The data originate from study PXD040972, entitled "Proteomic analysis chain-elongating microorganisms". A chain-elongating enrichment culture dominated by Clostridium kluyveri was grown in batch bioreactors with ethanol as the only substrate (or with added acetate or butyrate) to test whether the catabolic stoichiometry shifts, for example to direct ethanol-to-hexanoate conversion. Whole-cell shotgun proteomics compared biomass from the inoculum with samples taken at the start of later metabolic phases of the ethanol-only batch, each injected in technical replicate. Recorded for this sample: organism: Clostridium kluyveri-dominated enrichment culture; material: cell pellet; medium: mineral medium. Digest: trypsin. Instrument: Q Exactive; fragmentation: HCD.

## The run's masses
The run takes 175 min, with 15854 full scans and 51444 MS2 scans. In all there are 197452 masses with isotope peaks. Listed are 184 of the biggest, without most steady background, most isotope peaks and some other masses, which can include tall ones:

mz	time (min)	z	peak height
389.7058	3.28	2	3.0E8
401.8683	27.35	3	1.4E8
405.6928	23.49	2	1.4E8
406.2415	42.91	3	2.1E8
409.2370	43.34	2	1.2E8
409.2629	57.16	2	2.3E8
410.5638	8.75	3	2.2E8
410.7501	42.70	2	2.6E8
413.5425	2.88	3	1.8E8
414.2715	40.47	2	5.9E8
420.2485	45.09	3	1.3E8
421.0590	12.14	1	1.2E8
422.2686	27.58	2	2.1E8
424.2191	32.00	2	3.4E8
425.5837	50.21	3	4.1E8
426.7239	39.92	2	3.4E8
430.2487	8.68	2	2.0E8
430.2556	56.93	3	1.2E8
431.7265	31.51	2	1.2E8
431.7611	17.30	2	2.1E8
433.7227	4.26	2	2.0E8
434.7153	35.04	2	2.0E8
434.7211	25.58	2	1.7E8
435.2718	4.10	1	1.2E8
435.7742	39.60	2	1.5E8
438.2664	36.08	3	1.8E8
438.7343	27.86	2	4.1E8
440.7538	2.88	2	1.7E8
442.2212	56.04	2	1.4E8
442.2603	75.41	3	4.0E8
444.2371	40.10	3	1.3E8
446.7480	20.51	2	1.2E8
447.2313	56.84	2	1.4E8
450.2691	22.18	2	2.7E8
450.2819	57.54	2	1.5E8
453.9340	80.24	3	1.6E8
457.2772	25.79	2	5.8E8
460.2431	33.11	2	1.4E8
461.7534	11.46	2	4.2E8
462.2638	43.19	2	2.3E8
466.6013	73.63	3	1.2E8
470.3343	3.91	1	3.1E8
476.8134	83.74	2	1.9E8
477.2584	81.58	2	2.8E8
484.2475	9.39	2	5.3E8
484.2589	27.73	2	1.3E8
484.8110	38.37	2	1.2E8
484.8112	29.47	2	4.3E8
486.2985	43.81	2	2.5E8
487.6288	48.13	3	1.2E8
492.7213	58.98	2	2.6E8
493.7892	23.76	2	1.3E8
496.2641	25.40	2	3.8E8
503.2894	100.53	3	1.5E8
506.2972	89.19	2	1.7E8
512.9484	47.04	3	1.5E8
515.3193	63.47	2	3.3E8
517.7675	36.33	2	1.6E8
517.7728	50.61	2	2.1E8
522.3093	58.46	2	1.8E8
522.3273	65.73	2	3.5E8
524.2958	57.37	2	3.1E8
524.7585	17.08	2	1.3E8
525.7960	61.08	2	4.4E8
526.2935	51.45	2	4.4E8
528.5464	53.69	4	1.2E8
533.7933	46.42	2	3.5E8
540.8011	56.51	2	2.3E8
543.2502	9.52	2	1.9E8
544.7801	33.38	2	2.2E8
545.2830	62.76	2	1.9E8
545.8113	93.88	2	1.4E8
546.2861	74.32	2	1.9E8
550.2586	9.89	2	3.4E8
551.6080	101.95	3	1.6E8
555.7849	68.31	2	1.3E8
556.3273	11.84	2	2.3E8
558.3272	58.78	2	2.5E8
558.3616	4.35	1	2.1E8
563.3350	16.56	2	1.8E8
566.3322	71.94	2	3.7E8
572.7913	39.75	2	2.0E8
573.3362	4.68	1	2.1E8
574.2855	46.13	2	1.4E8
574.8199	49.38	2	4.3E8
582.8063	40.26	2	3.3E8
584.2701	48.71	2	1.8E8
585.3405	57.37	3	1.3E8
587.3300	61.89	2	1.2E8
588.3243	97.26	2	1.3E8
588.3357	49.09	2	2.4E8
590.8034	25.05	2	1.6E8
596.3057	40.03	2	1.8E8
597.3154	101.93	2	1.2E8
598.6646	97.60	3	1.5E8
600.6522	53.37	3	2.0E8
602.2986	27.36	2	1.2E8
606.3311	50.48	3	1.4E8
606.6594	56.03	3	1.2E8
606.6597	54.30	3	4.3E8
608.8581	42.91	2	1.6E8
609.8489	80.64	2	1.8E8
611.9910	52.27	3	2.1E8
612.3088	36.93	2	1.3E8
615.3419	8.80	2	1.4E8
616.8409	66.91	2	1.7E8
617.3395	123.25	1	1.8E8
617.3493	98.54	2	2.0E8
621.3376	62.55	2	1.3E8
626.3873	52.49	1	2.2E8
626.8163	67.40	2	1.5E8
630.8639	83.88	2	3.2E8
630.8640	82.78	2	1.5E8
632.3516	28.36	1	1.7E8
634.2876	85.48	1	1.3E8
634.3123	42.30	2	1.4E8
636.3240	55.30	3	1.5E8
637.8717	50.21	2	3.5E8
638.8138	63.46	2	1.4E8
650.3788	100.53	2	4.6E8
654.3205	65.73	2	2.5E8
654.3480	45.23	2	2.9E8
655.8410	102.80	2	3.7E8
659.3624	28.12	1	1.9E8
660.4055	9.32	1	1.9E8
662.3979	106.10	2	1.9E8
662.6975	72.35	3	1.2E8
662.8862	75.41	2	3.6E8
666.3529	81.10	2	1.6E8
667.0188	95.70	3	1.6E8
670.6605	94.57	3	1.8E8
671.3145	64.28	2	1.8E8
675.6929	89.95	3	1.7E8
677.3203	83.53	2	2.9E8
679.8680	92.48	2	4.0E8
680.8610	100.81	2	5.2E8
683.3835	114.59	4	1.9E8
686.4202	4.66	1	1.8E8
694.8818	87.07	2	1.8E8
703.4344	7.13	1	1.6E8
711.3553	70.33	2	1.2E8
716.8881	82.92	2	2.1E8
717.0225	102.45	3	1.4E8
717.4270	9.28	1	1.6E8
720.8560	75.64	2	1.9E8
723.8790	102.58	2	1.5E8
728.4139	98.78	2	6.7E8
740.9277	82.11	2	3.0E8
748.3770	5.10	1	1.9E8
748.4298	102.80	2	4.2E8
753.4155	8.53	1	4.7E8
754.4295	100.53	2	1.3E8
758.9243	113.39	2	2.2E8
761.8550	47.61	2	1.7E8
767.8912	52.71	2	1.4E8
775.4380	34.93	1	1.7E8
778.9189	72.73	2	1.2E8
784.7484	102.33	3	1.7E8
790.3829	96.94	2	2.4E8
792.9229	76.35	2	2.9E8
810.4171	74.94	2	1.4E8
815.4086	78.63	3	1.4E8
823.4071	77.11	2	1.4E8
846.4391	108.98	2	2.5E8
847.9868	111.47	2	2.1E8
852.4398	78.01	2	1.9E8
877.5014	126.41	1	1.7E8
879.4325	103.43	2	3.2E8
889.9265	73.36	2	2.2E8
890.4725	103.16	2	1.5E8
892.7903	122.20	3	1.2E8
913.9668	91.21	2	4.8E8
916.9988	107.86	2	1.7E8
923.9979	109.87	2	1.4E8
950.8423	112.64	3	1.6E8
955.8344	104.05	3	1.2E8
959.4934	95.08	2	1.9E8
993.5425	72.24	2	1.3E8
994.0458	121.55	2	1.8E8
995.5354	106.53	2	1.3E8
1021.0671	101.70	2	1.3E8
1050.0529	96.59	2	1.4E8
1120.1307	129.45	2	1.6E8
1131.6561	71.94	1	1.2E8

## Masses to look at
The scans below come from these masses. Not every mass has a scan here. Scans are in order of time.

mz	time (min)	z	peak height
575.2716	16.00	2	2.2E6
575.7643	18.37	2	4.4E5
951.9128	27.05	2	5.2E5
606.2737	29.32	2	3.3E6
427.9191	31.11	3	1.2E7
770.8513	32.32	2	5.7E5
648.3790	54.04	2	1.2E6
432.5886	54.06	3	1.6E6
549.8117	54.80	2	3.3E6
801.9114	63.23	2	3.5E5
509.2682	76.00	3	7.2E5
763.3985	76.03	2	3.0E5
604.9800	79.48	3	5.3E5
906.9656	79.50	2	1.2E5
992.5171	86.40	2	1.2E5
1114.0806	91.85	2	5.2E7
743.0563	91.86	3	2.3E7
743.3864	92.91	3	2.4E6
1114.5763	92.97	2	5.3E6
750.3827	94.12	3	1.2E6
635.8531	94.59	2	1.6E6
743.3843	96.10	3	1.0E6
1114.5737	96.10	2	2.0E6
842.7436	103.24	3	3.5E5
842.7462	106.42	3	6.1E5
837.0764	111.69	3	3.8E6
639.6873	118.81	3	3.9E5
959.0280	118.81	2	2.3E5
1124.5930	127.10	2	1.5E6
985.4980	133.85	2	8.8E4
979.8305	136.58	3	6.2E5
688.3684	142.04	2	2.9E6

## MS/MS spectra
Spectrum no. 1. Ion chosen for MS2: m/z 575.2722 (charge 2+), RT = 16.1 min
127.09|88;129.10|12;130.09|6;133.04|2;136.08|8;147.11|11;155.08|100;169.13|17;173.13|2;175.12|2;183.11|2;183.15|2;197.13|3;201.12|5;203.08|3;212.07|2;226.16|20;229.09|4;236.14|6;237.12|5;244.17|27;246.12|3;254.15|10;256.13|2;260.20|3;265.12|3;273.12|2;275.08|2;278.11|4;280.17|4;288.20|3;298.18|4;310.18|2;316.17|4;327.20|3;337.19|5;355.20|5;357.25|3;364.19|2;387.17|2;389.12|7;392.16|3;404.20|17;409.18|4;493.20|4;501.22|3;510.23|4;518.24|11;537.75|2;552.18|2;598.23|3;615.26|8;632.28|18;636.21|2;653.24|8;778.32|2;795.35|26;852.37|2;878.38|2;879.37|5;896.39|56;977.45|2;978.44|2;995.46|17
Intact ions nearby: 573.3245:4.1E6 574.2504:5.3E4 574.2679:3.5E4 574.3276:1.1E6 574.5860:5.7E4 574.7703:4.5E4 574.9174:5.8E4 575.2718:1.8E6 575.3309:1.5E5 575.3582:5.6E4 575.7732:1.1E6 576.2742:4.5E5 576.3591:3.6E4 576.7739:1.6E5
Peptide matches: {"GPVTYNNC(cam)PK": "99%"}
What each peak is: 155.08 (b2); 127.09 (a2); 896.39 (y7); 244.17 (y2); 795.35 (y6); 226.16 (a3); 632.28 (y5); 404.20 (y3); 995.46 (y8); 169.13 (internal PV-CO); 129.10 (y1-H2O); 147.11 (y1); 518.24 (y4); 254.15 (b3); 136.08 (imm Y); 615.26 (y5-NH3); 389.12 (internal NNC(cam)); 130.09 (y1-NH3); 236.14 (b3-H2O); 337.19 (b4-H2O); 879.37 (y7-NH3); 237.12 (internal TY-CO); 355.20 (b4); 201.12 (internal VT); 280.17 (internal PVT-H2O); 229.09 (internal NN); 493.20 (internal TYNN); 298.18 (internal PVT); 278.11 (internal YN); 327.20 (a4); 197.13 (internal PV); 392.16 (internal YNN); 265.12 (internal TY); 501.22 (y4-NH3); 183.11 (internal VT-H2O); 275.08 (internal NC(cam)); 778.32 (y6-NH3); 133.04 (imm C(cam)); 552.18 (internal YNNC(cam)); 978.44 (y8-NH3); 977.45 (y8-H2O); 537.75 (y9-H2O++); 173.13 (internal VT-CO); 387.17 (y3-NH3); 878.38 (y7-H2O)

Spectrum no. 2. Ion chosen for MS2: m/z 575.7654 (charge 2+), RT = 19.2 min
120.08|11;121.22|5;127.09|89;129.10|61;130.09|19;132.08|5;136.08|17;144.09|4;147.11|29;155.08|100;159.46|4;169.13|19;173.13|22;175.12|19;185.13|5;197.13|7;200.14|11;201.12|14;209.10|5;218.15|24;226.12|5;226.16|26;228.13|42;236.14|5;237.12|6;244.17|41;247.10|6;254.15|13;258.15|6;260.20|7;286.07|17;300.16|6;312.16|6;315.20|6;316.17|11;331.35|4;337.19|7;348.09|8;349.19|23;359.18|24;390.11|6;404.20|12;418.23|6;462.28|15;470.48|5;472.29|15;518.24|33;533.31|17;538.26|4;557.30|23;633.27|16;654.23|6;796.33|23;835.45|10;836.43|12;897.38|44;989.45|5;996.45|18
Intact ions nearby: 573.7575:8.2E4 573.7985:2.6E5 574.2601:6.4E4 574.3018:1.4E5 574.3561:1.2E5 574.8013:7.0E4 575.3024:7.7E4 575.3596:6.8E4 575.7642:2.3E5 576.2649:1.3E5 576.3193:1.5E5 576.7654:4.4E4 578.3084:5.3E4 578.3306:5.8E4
Against scan 1, the neutral mass is about 0.99 Da heavier. Recurring here: that scan's b2, b3, y1, y2, y3 and y4. Shifted by that mass: scan 1's y5 to 633.27, y6 to 796.33, y7 to 897.38, y8 to 996.45.
Peptide matches: {"GPVTYN(deam)NC(cam)PK": "95%"}
What each peak is: 155.08 (b2); 127.09 (a2); 129.10 (y1-H2O); 897.38 (y7); 244.17 (y2); 518.24 (y4); 147.11 (y1); 226.16 (a3); 796.33 (y6); 173.13 (internal VT-CO); 169.13 (internal PV-CO); 130.09 (y1-NH3); 996.45 (y8); 136.08 (imm Y); 633.27 (y5); 201.12 (internal VT); 254.15 (b3); 404.20 (y3); 197.13 (internal PV); 337.19 (b4-H2O); 390.11 (internal N(deam)NC(cam)); 236.14 (b3-H2O)

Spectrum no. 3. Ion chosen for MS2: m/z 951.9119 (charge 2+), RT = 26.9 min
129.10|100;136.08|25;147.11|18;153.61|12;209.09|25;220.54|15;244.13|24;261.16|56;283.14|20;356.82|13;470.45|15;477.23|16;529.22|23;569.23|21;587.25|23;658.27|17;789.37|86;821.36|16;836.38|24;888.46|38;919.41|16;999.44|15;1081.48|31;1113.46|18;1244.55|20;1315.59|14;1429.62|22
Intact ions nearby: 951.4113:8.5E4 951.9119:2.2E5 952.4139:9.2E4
Peptide matches: {"DGN(deam)GKNAYYEPTNTDNK at M+1": "90%"}
What each peak is: 129.10 (y1-H2O); 789.37 (y7); 261.16 (y2); 1081.48 (y9); 136.08 (imm Y); 244.13 (y2-NH3); 529.22 (internal PTNTD); 587.25 (b6); 1429.62 (y12); 569.23 (b6-H2O); 1244.55 (y10); 147.11 (y1); 1113.46 (b10); 658.27 (b7); 477.23 (y4); 821.36 (b8); 1315.59 (y11)

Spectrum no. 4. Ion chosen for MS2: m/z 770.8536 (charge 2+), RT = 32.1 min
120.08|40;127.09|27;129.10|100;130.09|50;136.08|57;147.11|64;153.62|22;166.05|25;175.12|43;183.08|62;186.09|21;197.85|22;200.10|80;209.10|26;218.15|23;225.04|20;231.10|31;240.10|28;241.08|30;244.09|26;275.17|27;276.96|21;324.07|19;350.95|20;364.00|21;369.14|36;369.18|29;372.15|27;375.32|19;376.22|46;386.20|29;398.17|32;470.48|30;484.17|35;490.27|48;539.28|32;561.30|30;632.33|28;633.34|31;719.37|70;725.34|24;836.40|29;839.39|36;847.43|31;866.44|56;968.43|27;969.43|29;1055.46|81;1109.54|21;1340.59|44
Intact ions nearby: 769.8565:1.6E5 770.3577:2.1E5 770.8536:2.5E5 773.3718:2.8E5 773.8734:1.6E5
Peptide matches: {"AQGDLSENADYSAAK at M+1": "99%"}
What each peak is: 129.10 (y1-H2O); 1055.46 (y10); 200.10 (b2); 147.11 (y1); 183.08 (b2-NH3); 136.08 (imm Y); 130.09 (y1-NH3); 376.22 (y4); 1340.59 (y13); 839.39 (y8); 539.28 (y5); 969.43 (y9 13C); 240.10 (b3-NH3); 968.43 (y9); 372.15 (b4); 725.34 (y7); 218.15 (y2)

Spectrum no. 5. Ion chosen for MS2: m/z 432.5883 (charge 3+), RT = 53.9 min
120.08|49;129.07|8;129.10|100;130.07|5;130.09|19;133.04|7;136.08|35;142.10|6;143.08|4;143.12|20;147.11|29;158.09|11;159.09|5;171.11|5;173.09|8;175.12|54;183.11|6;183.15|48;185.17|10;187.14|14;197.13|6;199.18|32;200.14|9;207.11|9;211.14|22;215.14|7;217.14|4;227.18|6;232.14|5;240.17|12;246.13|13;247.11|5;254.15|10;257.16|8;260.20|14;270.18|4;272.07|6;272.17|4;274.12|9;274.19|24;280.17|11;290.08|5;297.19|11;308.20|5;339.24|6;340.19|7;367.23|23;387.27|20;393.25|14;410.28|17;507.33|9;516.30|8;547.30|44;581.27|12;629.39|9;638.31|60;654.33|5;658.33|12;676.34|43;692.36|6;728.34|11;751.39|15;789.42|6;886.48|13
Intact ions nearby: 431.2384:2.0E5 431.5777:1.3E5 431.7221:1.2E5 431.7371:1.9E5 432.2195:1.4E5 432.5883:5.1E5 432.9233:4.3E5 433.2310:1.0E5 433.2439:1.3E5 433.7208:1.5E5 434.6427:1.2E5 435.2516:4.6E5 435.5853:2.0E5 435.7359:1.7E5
Peptide matches: {"AKPLPIEC(cam)IVR": "98%"}
What each peak is: 175.12 (y1); 547.30 (y4); 676.34 (y5); 274.19 (y2); 387.27 (y3); 410.28 (b4); 393.25 (b4-NH3); 886.48 (y7); 658.33 (y5-H2O); 280.17 (b3-NH3); 297.19 (b3); 158.09 (y1-NH3); 200.14 (b2); 507.33 (b5); 257.16 (y2-NH3); 340.19 (internal PIE); 133.04 (imm C(cam)); 789.42 (y6); 197.13 (b4-NH3++); 183.11 (b2-NH3); 339.24 (internal KPL); 308.20 (internal PLP)

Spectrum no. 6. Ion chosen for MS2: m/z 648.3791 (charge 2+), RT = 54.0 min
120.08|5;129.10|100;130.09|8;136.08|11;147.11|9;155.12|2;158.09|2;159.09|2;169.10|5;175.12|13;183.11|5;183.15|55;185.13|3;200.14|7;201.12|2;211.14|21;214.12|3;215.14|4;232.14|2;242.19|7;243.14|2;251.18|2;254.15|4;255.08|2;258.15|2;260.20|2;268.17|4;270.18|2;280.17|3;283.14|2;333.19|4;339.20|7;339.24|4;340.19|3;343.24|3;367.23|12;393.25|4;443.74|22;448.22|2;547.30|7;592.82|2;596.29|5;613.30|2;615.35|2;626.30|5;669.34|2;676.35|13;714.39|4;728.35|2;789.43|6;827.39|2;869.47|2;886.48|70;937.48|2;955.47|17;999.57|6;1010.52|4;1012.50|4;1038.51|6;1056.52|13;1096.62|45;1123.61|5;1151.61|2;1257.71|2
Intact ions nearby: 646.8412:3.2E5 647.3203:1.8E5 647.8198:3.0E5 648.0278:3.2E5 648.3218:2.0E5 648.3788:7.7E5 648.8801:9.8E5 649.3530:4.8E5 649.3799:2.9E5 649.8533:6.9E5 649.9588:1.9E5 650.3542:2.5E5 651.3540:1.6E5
Same neutral mass as scan 5, at another charge and at about the same time. The peaks in common include that scan's b2, y1, y4, y5, y6 and y7.
Peptide matches: {"AKPLPIEC(cam)IVR": "98%"}
What each peak is: 886.48 (y7); 1096.62 (y9); 443.74 (y7++); 676.35 (y5); 175.12 (y1); 547.30 (y4); 200.14 (b2); 999.57 (y8); 789.43 (y6); 183.11 (b2-NH3); 393.25 (b4-NH3); 339.24 (internal KPL); 340.19 (internal PIE); 280.17 (b3-NH3); 158.09 (y1-NH3); 613.30 (internal PIEC(cam)I)

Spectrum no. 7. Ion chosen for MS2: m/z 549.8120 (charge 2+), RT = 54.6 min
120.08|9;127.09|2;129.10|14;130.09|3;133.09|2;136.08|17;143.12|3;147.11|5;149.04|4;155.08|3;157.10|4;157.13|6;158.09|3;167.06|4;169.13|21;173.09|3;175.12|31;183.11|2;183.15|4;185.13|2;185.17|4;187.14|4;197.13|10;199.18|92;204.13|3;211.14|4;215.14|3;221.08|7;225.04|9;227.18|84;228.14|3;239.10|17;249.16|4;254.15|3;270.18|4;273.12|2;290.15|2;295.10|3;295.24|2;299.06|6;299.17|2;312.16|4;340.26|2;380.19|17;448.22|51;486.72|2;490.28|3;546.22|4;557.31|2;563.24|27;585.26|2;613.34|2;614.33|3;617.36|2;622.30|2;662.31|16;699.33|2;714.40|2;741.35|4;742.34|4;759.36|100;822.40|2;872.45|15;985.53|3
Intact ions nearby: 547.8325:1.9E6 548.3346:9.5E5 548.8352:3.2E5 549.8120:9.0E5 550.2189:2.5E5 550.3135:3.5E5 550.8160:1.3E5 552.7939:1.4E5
Peptide matches: {"ILIPVDGTDR": "99%"}
What each peak is: 759.36 (y7); 199.18 (a2); 227.18 (b2); 448.22 (y4); 175.12 (y1); 563.24 (y5); 169.13 (internal PV-CO); 380.19 (y7++); 662.31 (y6); 872.45 (y8); 197.13 (internal PV); 183.15 (internal IP-CO); 742.34 (y7-NH3); 211.14 (internal IP); 312.16 (internal PVD); 546.22 (y5-NH3); 741.35 (y7-H2O); 158.09 (y1-NH3); 985.53 (y9); 273.12 (y2-NH3); 340.26 (b3); 585.26 (internal PVDGTD); 290.15 (y2)

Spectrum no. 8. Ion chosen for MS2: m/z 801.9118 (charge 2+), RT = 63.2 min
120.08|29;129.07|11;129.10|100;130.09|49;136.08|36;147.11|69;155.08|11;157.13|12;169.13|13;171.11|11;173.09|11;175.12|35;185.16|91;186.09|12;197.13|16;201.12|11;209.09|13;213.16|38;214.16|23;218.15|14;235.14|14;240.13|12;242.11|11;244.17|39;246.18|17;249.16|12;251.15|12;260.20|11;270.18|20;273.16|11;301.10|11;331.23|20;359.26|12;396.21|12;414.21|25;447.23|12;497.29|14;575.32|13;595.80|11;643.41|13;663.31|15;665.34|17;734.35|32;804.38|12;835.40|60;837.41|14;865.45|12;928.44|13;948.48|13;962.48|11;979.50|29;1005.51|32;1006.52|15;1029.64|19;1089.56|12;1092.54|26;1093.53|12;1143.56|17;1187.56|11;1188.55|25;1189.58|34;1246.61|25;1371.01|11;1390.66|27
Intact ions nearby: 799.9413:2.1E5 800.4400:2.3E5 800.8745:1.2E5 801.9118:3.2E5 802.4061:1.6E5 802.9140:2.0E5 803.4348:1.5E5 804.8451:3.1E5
Peptide matches: {"VIGSGPSGLTC(cam)AGDLAK": "99%"}
What each peak is: 129.10 (y1-H2O); 185.16 (a2); 147.11 (y1); 835.40 (y8); 130.09 (y1-NH3); 213.16 (b2); 1005.51 (y10); 734.35 (y7); 1390.66 (y15); 1092.54 (y11); 1246.61 (y13); 331.23 (y3); 270.18 (b3); 218.15 (y2); 948.48 (y9); 201.12 (y2-NH3); 242.11 (internal SGP)

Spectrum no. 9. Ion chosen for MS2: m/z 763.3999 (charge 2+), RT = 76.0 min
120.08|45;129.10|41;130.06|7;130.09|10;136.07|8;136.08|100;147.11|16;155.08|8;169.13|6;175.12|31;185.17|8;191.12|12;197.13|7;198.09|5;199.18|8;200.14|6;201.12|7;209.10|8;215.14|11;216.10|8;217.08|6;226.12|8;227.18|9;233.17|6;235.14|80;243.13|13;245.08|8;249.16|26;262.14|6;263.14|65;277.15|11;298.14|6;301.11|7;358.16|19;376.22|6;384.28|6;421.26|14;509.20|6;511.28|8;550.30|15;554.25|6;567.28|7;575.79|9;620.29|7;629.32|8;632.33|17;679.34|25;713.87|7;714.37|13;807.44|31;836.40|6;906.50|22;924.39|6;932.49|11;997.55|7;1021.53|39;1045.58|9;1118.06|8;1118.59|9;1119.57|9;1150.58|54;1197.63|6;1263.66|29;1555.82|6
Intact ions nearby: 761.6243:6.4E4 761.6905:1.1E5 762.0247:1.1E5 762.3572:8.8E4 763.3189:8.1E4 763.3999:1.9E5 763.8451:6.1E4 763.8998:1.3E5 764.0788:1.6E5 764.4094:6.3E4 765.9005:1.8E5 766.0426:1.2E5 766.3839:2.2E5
Peptide matches: {"VYIEDVKEEFVR": "99%"}
What each peak is: 136.08 (imm Y); 235.14 (a2); 263.14 (b2); 1150.58 (y9); 120.08 (imm F); 1021.53 (y8); 807.44 (y6); 175.12 (y1); 1263.66 (y10); 249.16 (internal YI-CO); 679.34 (y5); 906.50 (y7); 358.16 (internal IED); 632.33 (y10++); 550.30 (y4); 421.26 (y3); 243.13 (internal IE); 215.14 (internal IE-CO); 277.15 (internal YI); 575.79 (y9++); 511.28 (y8++); 245.08 (internal ED); 713.87 (y11++); 567.28 (y9-NH3++); 620.29 (b5); 376.22 (b3)

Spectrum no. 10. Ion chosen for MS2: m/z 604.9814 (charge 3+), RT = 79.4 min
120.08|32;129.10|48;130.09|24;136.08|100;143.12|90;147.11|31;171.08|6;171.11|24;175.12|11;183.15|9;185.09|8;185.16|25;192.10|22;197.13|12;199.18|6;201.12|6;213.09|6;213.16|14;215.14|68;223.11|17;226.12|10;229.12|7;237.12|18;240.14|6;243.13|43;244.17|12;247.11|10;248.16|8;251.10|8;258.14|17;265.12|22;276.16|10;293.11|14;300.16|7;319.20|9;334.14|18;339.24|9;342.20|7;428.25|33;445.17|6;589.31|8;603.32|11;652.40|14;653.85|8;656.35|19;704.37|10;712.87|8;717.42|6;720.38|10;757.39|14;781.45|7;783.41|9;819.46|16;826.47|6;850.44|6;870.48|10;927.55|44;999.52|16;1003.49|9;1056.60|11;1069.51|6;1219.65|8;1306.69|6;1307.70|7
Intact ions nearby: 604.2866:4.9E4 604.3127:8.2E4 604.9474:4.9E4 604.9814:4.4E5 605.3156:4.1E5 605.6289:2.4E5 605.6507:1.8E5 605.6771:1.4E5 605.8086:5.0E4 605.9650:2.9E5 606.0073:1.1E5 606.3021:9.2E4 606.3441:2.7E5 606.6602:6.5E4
Peptide matches: {"IEYTSYEPLKEAIEK": "99%"}
What each peak is: 136.08 (imm Y); 215.14 (a2); 129.10 (y1-H2O); 927.55 (y8); 243.13 (b2); 147.11 (y1); 130.09 (y1-NH3); 258.14 (y2-H2O); 652.40 (internal PLKEAI); 1056.60 (y9); 276.16 (y2); 704.37 (y12++); 339.24 (internal PLK); 653.85 (y11++); 589.31 (y5); 1219.65 (y10); 1307.70 (y11 13C); 717.42 (y6); 1306.69 (y11); 850.44 (y14++)

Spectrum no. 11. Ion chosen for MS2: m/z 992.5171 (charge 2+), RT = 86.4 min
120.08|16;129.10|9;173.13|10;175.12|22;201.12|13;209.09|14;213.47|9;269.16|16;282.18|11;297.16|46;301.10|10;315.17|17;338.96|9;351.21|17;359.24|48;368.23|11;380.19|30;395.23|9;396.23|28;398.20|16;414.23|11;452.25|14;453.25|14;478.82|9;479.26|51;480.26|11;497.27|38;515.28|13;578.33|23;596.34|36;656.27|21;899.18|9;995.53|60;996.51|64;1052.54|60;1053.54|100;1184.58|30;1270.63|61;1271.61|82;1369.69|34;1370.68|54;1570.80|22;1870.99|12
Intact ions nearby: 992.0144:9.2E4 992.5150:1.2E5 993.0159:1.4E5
Peptide matches: not identified

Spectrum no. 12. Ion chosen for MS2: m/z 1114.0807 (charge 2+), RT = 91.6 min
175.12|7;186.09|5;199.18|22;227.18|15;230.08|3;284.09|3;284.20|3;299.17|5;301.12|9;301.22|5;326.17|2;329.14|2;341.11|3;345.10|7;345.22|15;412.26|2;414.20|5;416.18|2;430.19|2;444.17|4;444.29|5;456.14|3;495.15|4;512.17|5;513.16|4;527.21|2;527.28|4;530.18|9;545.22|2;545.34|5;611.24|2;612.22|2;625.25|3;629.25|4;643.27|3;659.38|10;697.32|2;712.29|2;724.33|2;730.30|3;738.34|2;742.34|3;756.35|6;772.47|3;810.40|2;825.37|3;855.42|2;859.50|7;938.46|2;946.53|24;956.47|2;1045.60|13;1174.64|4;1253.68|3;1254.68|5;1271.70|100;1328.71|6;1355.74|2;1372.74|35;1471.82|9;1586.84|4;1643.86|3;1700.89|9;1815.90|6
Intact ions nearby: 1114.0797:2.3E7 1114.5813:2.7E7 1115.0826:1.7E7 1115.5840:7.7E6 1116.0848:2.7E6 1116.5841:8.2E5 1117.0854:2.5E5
Peptide matches: {"IIGQDGGDVTPEVSSINTVGLR": "99%"}
What each peak is: 1271.70 (y12); 1372.74 (y13); 946.53 (y9); 199.18 (a2); 227.18 (b2); 345.22 (y3); 1045.60 (y10); 659.38 (y6); 1471.82 (y14); 1700.89 (y17); 301.12 (internal GQD); 859.50 (y8); 345.10 (internal DGGD); 175.12 (y1); 1815.90 (y18); 756.35 (b8); 414.20 (internal IGQD); 545.34 (y5); 1254.68 (y12-NH3); 186.09 (internal GQ); 299.17 (internal IGQ); 444.29 (y4); 527.28 (b5); 1586.84 (y15); 1174.64 (y11); 772.47 (y7); 1643.86 (y16); 1253.68 (y12-H2O); 230.08 (internal DGG); 284.20 (b3); 938.46 (b10-H2O); 412.26 (b4); 855.42 (b9); 329.14 (internal GGDV); 956.47 (b10); 738.34 (b8-H2O); 326.17 (internal PEV)

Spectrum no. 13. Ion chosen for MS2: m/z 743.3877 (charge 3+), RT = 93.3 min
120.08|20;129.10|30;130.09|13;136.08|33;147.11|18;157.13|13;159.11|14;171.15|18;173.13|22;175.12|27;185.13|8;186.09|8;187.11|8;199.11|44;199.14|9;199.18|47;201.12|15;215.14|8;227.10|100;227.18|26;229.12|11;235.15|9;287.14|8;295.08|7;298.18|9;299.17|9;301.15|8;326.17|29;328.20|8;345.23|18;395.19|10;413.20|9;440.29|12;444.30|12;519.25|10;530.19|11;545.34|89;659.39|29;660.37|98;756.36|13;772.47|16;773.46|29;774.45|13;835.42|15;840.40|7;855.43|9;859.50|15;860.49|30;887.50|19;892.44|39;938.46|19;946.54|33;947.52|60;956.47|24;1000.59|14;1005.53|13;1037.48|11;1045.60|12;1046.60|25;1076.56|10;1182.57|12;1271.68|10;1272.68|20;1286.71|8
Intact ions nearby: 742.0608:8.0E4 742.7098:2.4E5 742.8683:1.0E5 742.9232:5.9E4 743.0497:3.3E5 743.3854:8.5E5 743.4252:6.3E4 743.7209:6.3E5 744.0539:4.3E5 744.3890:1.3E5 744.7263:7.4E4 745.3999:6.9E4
Relative to scan 12, this peptide measures about 0.99 Da heavier. Shared peaks include that scan's b2, b8, b9, b10, y1, y3, y4 and y5. Moved by the same mass: that scan's y6 to 660.37, y7 to 773.46, y8 to 860.49, y9 to 947.52, y10 to 1046.60.
Peptide matches: {"IIGQDGGDVTPEVSSIN(deam)TVGLR": "90%"}
What each peak is: 227.10 (internal PE); 660.37 (y6); 545.34 (y5); 947.52 (y9); 199.18 (a2); 199.11 (internal TP); 860.49 (y8); 773.46 (y7); 326.17 (internal PEV); 175.12 (y1); 227.18 (b2); 1046.60 (y10); 956.47 (b10); 173.13 (internal VT-CO); 1272.68 (y12); 938.46 (b10-H2O); 345.23 (y3); 201.12 (internal VT); 159.11 (internal VS-CO); 756.36 (b8); 444.30 (y4); 1182.57 (b12); 229.12 (internal EV); 855.43 (b9); 413.20 (internal DVTP); 298.18 (internal VTP); 299.17 (internal IGQ); 186.09 (internal GQ); 187.11 (internal VS); 328.20 (y3-NH3)

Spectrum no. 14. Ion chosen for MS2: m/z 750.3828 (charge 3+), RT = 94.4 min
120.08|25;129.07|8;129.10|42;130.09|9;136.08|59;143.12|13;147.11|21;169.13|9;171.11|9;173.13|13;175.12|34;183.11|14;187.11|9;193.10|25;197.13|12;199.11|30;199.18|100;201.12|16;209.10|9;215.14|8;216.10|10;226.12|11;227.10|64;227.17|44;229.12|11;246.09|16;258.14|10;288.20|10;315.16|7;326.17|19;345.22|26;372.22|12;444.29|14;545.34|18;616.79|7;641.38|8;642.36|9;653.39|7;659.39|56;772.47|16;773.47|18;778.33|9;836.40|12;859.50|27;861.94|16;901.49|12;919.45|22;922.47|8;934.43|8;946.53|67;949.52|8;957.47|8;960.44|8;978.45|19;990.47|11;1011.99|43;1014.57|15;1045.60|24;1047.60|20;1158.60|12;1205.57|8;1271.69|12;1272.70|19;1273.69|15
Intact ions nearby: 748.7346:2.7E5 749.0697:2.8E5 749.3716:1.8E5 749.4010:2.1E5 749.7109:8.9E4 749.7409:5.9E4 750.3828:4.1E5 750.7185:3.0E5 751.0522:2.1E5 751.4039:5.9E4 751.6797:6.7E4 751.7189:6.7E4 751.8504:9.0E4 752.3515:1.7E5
Relative to scan 12, the neutral mass is about 21.98 Da heavier. The peaks in common include that scan's y4, y5, y6, y7, y8, y9, y10 and y12. Shifted by that mass: that scan's b8 to 778.33, b10 to 978.45.
Peptide matches: {"IIGQDGGDVTPEVSSINTVGLR + a sodium ion in place of a proton (+21.982 Da) (site open)": "90%"}
What each peak is: 199.18 (a2); 946.53 (y9); 227.10 (internal PE); 659.39 (y6); 227.17 (b2); 1011.99 (y20++); 175.12 (y1); 199.11 (internal TP); 859.50 (y8); 345.22 (y3); 1045.60 (y10); 919.45 (y18++); 326.17 (internal PEV); 978.45 (b10); 545.34 (y5); 861.94 (y17++); 772.47 (y7); 201.12 (internal VT); 444.29 (y4); 183.11 (internal VT-H2O); 143.12 (internal IG-CO); 173.13 (internal VT-CO); 1271.69 (y12); 229.12 (internal EV); 258.14 (internal TVG); 288.20 (y2); 216.10 (internal NT); 778.33 (b8); 642.36 (y6-NH3); 171.11 (internal IG); 187.11 (internal VS); 641.38 (y6-H2O); 960.44 (b10-H2O); 315.16 (internal SIN)

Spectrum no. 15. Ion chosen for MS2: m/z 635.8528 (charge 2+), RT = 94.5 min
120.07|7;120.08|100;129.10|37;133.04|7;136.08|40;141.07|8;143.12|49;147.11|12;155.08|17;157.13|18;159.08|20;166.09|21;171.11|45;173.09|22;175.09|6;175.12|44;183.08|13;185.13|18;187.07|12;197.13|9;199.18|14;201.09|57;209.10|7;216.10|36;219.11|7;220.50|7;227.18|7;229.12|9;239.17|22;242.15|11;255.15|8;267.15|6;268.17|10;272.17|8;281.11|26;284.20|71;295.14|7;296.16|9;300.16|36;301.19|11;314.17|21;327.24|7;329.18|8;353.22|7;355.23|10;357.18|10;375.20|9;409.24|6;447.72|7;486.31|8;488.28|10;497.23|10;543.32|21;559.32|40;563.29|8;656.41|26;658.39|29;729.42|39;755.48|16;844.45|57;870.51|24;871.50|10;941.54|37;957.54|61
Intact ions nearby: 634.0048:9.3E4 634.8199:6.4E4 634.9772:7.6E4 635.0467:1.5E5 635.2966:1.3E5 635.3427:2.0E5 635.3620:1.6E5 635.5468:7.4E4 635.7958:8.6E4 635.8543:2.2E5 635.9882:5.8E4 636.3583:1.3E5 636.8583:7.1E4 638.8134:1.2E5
Peptide matches: {"EAILDAVALAER": "99%"}
What each peak is: 284.20 (internal VAL); 957.54 (y9); 844.45 (y8); 201.09 (b2); 175.12 (y1); 559.32 (y5); 729.42 (y7); 300.16 (internal LDA); 658.39 (y6); 173.09 (a2); 314.17 (b3); 183.08 (b2-H2O); 242.15 (internal AVA); 357.18 (internal DAVA); 488.28 (y4); 355.23 (internal AVAL); 375.20 (y3); 296.16 (b3-H2O); 409.24 (b4-H2O)

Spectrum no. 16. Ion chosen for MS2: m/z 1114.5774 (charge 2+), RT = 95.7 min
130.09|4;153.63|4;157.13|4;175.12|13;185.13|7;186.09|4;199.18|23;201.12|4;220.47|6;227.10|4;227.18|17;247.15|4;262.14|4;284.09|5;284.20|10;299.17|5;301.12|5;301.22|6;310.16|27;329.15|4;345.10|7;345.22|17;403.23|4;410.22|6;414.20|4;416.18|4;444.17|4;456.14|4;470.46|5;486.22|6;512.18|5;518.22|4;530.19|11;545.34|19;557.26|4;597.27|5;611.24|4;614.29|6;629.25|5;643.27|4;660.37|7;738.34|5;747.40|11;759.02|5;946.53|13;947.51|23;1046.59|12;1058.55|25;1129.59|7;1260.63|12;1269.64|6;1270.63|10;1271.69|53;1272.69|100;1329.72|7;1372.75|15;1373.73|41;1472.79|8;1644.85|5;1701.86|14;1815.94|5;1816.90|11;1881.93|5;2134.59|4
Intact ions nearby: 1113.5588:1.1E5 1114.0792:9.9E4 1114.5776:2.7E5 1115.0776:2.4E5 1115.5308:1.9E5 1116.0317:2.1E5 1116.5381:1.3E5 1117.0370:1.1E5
Same neutral mass as scan 13, in a different charge state, but 2 min later. Recurring here: that scan's b2, y1, y3, y5, y6, y9, y10 and y12.
Peptide matches: {"IIGQDGGDVTPEVSSIN(deam)TVGLR": "98%"}
What each peak is: 1272.69 (y12); 1373.73 (y13); 199.18 (a2); 947.51 (y9); 545.34 (y5); 345.22 (y3); 227.18 (b2); 1701.86 (y17); 175.12 (y1); 1046.59 (y10); 1816.90 (y18); 284.20 (b3); 1472.79 (y14); 345.10 (internal DGGD); 660.37 (y6); 299.17 (internal IGQ); 1644.85 (y16); 301.12 (internal GQD); 738.34 (b8-H2O); 414.20 (internal IGQD); 329.15 (internal GGDV); 227.10 (internal PE); 186.09 (internal GQ); 201.12 (internal VT)

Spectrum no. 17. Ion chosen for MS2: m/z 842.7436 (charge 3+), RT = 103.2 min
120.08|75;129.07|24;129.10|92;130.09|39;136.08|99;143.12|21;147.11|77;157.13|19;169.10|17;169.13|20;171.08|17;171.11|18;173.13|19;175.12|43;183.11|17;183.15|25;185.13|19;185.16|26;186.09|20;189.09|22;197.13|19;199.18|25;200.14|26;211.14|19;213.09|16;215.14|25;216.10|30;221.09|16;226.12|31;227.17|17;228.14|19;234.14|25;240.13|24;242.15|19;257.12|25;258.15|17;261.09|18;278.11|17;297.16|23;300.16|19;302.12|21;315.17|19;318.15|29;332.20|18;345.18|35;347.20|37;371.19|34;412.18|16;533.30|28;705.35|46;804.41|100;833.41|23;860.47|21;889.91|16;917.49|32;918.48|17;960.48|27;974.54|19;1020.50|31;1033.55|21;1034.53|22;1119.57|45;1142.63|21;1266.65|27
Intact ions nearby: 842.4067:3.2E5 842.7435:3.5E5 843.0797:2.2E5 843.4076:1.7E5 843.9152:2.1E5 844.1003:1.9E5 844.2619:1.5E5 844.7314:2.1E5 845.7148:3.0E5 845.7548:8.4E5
Peptide matches: {"STMENLKDM(ox)IDVNTIVGDAVESK at M+1": "85%", "something else": "15%"}
What each peak is: 804.41 (y8); 129.10 (y1-H2O); 147.11 (y1); 705.35 (y7); 130.09 (y1-NH3); 345.18 (y3-H2O); 917.49 (y9); 533.30 (y5); 234.14 (y2); 297.16 (internal VNT-H2O); 189.09 (b2); 302.12 (b3-H2O); 300.16 (internal AVE); 315.17 (internal VNT); 258.15 (y5-H2O++); 171.08 (b2-H2O)

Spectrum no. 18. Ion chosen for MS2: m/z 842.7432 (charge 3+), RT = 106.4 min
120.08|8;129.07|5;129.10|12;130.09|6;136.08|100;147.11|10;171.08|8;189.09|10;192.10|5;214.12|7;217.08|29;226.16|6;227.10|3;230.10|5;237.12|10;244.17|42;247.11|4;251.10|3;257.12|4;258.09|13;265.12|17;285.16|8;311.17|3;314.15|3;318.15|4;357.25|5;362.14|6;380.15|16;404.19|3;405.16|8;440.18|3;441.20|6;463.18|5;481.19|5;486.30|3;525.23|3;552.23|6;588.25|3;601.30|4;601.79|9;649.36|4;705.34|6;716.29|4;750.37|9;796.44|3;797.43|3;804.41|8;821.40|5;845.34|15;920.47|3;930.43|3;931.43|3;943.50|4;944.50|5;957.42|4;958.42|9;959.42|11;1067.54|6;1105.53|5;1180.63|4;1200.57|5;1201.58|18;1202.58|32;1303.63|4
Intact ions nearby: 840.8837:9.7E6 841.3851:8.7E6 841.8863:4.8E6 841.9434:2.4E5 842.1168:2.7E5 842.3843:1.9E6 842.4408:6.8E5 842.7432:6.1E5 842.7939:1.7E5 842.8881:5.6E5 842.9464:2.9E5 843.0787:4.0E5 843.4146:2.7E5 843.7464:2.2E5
Peptide matches: {"STMENLKDM(ox)IDVNTIVGDAVESK at M+1": "45%", "STM(ox)ENLKDMIDVNTIVGDAVESK at M+1": "15%", "something else": "40%"}
The doubt is over which residue is modified.
What each peak is, assuming the first: 129.10 (y1-H2O); 189.09 (b2); 147.11 (y1); 171.08 (b2-H2O); 804.41 (y8); 705.34 (y7); 130.09 (y1-NH3); 930.43 (b17-H2O++)

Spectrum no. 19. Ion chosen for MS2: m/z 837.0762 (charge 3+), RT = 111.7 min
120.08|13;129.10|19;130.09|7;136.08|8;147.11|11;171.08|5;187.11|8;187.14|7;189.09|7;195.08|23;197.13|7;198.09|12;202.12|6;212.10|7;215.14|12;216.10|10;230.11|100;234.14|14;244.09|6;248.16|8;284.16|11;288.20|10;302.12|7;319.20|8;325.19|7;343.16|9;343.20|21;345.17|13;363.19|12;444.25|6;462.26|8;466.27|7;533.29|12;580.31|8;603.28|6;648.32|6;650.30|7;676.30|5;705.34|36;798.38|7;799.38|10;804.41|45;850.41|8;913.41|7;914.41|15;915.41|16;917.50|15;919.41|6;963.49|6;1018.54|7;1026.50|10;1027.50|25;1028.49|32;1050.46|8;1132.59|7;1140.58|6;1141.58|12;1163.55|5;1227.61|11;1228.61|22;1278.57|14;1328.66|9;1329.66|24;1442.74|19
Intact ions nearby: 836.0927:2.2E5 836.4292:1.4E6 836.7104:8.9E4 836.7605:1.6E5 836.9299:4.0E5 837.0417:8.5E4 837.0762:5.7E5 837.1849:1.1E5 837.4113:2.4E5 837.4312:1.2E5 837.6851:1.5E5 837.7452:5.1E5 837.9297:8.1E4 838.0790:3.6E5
Peptide matches: {"STMENLKDMIDVNTIVGDAVESK": "99%"}
What each peak is: 804.41 (y8); 705.34 (y7); 1329.66 (y13-NH3); 1442.74 (y14-NH3); 129.10 (y1-H2O); 917.50 (y9); 1278.57 (b11); 234.14 (y2); 345.17 (y3-H2O); 533.29 (y5); 363.19 (y3); 147.11 (y1); 343.16 (internal VGDA); 1328.66 (y13-H2O); 1050.46 (b9); 462.26 (y4); 130.09 (y1-NH3); 189.09 (b2); 302.12 (b3-H2O); 1018.54 (y10); 1132.59 (y11); 648.32 (y6); 244.09 (internal GDA); 919.41 (b8); 444.25 (y4-H2O); 1163.55 (b10); 676.30 (b6); 171.08 (b2-H2O)

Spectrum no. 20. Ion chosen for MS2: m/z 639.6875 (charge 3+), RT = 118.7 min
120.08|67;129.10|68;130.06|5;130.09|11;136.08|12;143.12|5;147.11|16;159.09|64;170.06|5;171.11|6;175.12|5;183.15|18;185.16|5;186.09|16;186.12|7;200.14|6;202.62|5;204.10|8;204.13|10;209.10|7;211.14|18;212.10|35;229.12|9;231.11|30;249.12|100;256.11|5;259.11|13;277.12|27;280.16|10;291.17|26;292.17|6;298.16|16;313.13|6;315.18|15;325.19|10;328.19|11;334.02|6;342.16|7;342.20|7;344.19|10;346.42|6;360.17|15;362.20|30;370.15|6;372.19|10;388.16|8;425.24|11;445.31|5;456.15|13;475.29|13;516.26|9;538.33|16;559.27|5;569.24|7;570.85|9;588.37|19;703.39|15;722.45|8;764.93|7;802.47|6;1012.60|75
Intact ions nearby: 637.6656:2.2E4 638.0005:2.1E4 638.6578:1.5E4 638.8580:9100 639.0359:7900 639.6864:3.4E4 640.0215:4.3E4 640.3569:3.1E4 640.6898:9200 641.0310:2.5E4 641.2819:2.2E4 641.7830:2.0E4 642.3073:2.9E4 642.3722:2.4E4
Peptide matches: {"EFLGGSWKPLVDLIASGK": "99%"}
What each peak is: 249.12 (a2); 1012.60 (y10); 129.10 (y1-H2O); 120.08 (imm F); 159.09 (imm W); 362.20 (y4); 277.12 (b2); 291.17 (y3); 588.37 (y6); 211.14 (internal PL); 183.15 (internal PL-CO); 147.11 (y1); 538.33 (internal PLVDL); 703.39 (y7); 315.18 (internal WK); 475.29 (y5); 259.11 (b2-H2O); 425.24 (internal PLVD); 328.19 (internal LVD); 130.09 (y1-NH3); 204.13 (y2); 344.19 (y4-H2O); 372.19 (b3-H2O); 229.12 (internal DL); 570.85 (y11++); 388.16 (internal GGSW); 342.20 (internal DLI); 186.12 (y2-H2O); 171.11 (internal LG); 802.47 (y8); 143.12 (internal LG-CO)

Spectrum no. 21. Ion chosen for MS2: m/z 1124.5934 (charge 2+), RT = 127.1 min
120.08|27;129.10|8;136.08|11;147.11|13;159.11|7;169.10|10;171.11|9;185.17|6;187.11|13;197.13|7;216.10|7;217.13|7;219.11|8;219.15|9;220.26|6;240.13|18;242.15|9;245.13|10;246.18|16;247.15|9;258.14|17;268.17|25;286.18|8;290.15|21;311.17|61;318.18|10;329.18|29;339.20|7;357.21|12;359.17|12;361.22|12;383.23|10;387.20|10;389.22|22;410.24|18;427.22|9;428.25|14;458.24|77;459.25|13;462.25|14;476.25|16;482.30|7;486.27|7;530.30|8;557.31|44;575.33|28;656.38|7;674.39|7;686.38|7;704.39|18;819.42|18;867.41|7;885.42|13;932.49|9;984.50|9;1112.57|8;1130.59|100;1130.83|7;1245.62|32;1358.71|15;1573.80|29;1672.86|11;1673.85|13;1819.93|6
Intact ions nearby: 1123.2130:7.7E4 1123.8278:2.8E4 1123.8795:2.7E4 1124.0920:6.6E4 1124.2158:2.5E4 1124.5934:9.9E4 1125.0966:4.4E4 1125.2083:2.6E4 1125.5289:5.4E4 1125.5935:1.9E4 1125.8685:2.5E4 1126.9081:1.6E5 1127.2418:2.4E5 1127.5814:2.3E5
Peptide matches: {"VSVAAFVSQLDPTLDELTDVK at M+1": "99%"}
What each peak is: 1130.59 (y10); 311.17 (internal SQL-H2O); 557.31 (b6-H2O); 1245.62 (y11); 1573.80 (y14); 329.18 (internal SQL); 575.33 (b6); 120.08 (imm F); 268.17 (b3-H2O); 389.22 (internal VAAF); 290.15 (internal AAF); 410.24 (b5-H2O); 704.39 (y6); 819.42 (y7); 240.13 (internal SVA-H2O); 258.14 (internal SVA); 246.18 (y2); 1358.71 (y12); 428.25 (b5); 462.25 (y4); 187.11 (b2); 147.11 (y1); 1673.85 (b16 13C); 357.21 (b4); 1672.86 (b16); 318.18 (internal AFV); 169.10 (b2-H2O); 932.49 (y8); 171.11 (internal VA); 427.22 (internal LDPT); 247.15 (internal FV); 219.15 (internal FV-CO); 242.15 (internal QL); 219.11 (internal AF); 1112.57 (y10-H2O); 129.10 (y1-H2O); 286.18 (b3); 656.38 (b7-H2O); 339.20 (b4-H2O); 674.39 (b7); 686.38 (y6-H2O); 216.10 (internal SQ); 159.11 (a2); 1819.93 (y16)

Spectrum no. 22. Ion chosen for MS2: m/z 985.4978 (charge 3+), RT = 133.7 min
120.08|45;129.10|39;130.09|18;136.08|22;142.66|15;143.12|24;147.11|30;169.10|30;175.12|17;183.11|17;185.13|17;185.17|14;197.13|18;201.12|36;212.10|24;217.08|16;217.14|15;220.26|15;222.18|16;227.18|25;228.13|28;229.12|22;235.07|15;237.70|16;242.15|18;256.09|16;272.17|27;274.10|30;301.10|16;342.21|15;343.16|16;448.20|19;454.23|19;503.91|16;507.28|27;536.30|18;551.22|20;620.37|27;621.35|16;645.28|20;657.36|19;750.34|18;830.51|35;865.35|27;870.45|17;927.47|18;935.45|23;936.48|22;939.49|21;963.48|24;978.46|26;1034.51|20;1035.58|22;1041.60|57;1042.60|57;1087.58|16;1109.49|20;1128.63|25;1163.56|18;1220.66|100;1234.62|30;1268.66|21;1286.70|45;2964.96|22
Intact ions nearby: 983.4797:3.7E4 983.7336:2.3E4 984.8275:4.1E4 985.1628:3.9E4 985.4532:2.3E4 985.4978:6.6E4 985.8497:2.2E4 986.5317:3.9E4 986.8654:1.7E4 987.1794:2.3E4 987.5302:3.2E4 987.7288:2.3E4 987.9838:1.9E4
Peptide matches: {"GSEFELEVDTVIM(ox)SLGTSPNPLIASTTK at M+2": "90%"}
What each peak is: 1042.60 (y10 13C); 1041.60 (y10); 1286.70 (y13); 120.08 (imm F); 129.10 (y1-H2O); 830.51 (y8); 274.10 (b3); 147.11 (y1); 507.28 (y5); 620.37 (y6); 1128.63 (y11); 645.28 (b6-H2O); 130.09 (y1-NH3); 256.09 (b3-H2O); 343.16 (internal GTSP); 342.21 (internal LEV)

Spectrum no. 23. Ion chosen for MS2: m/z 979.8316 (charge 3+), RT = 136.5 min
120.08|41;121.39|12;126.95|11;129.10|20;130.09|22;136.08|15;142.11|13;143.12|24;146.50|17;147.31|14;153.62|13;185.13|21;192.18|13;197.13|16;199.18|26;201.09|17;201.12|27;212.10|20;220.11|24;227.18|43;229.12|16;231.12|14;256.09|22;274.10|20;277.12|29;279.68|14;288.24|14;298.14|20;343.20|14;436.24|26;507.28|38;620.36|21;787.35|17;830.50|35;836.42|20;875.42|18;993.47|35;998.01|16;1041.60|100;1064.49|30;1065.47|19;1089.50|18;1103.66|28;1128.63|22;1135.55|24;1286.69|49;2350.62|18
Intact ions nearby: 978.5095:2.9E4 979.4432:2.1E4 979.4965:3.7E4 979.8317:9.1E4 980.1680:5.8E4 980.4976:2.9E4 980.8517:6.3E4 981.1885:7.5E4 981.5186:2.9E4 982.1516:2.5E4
Peptide matches: {"GSEFELEVDTVIMSLGTSPNPLIASTTK at M+1": "90%"}
What each peak is: 1041.60 (y10); 1286.69 (y13); 120.08 (imm F); 507.28 (y5); 830.50 (y8); 436.24 (y4); 1128.63 (y11); 130.09 (y1-NH3); 256.09 (b3-H2O); 620.36 (y6); 274.10 (b3); 129.10 (y1-H2O)

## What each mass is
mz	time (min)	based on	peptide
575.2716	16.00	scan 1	GPVTYNNC(cam)PK
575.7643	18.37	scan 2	GPVTYN(deam)NC(cam)PK
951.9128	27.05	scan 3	DGN(deam)GKNAYYEPTNTDNK at M+1
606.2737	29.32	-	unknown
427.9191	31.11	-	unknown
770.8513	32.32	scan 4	AQGDLSENADYSAAK at M+1
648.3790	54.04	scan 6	AKPLPIEC(cam)IVR
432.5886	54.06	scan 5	AKPLPIEC(cam)IVR
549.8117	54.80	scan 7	ILIPVDGTDR
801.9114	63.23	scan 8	VIGSGPSGLTC(cam)AGDLAK
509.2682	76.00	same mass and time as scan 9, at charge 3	VYIEDVKEEFVR
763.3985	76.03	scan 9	VYIEDVKEEFVR
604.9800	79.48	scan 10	IEYTSYEPLKEAIEK
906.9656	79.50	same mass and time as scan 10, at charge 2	IEYTSYEPLKEAIEK
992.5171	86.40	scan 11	unknown
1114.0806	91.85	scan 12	IIGQDGGDVTPEVSSINTVGLR
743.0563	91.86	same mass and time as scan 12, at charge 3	IIGQDGGDVTPEVSSINTVGLR
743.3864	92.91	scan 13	IIGQDGGDVTPEVSSIN(deam)TVGLR
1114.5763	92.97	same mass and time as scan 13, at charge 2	IIGQDGGDVTPEVSSIN(deam)TVGLR
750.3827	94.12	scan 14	IIGQDGGDVTPEVSSINTVGLR plus a sodium ion in place of a proton (+21.982 Da), site not determined
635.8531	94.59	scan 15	EAILDAVALAER
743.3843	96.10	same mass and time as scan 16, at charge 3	IIGQDGGDVTPEVSSIN(deam)TVGLR
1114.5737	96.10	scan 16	IIGQDGGDVTPEVSSIN(deam)TVGLR
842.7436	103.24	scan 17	STMENLKDM(ox)IDVNTIVGDAVESK at M+1
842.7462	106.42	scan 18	STMENLKDM(ox)IDVNTIVGDAVESK at M+1 (only a guess)
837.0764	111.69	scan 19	STMENLKDMIDVNTIVGDAVESK
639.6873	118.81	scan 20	EFLGGSWKPLVDLIASGK
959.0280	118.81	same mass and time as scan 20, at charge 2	EFLGGSWKPLVDLIASGK
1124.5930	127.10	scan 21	VSVAAFVSQLDPTLDELTDVK at M+1
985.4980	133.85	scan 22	GSEFELEVDTVIM(ox)SLGTSPNPLIASTTK at M+2
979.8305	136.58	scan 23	GSEFELEVDTVIMSLGTSPNPLIASTTK at M+1
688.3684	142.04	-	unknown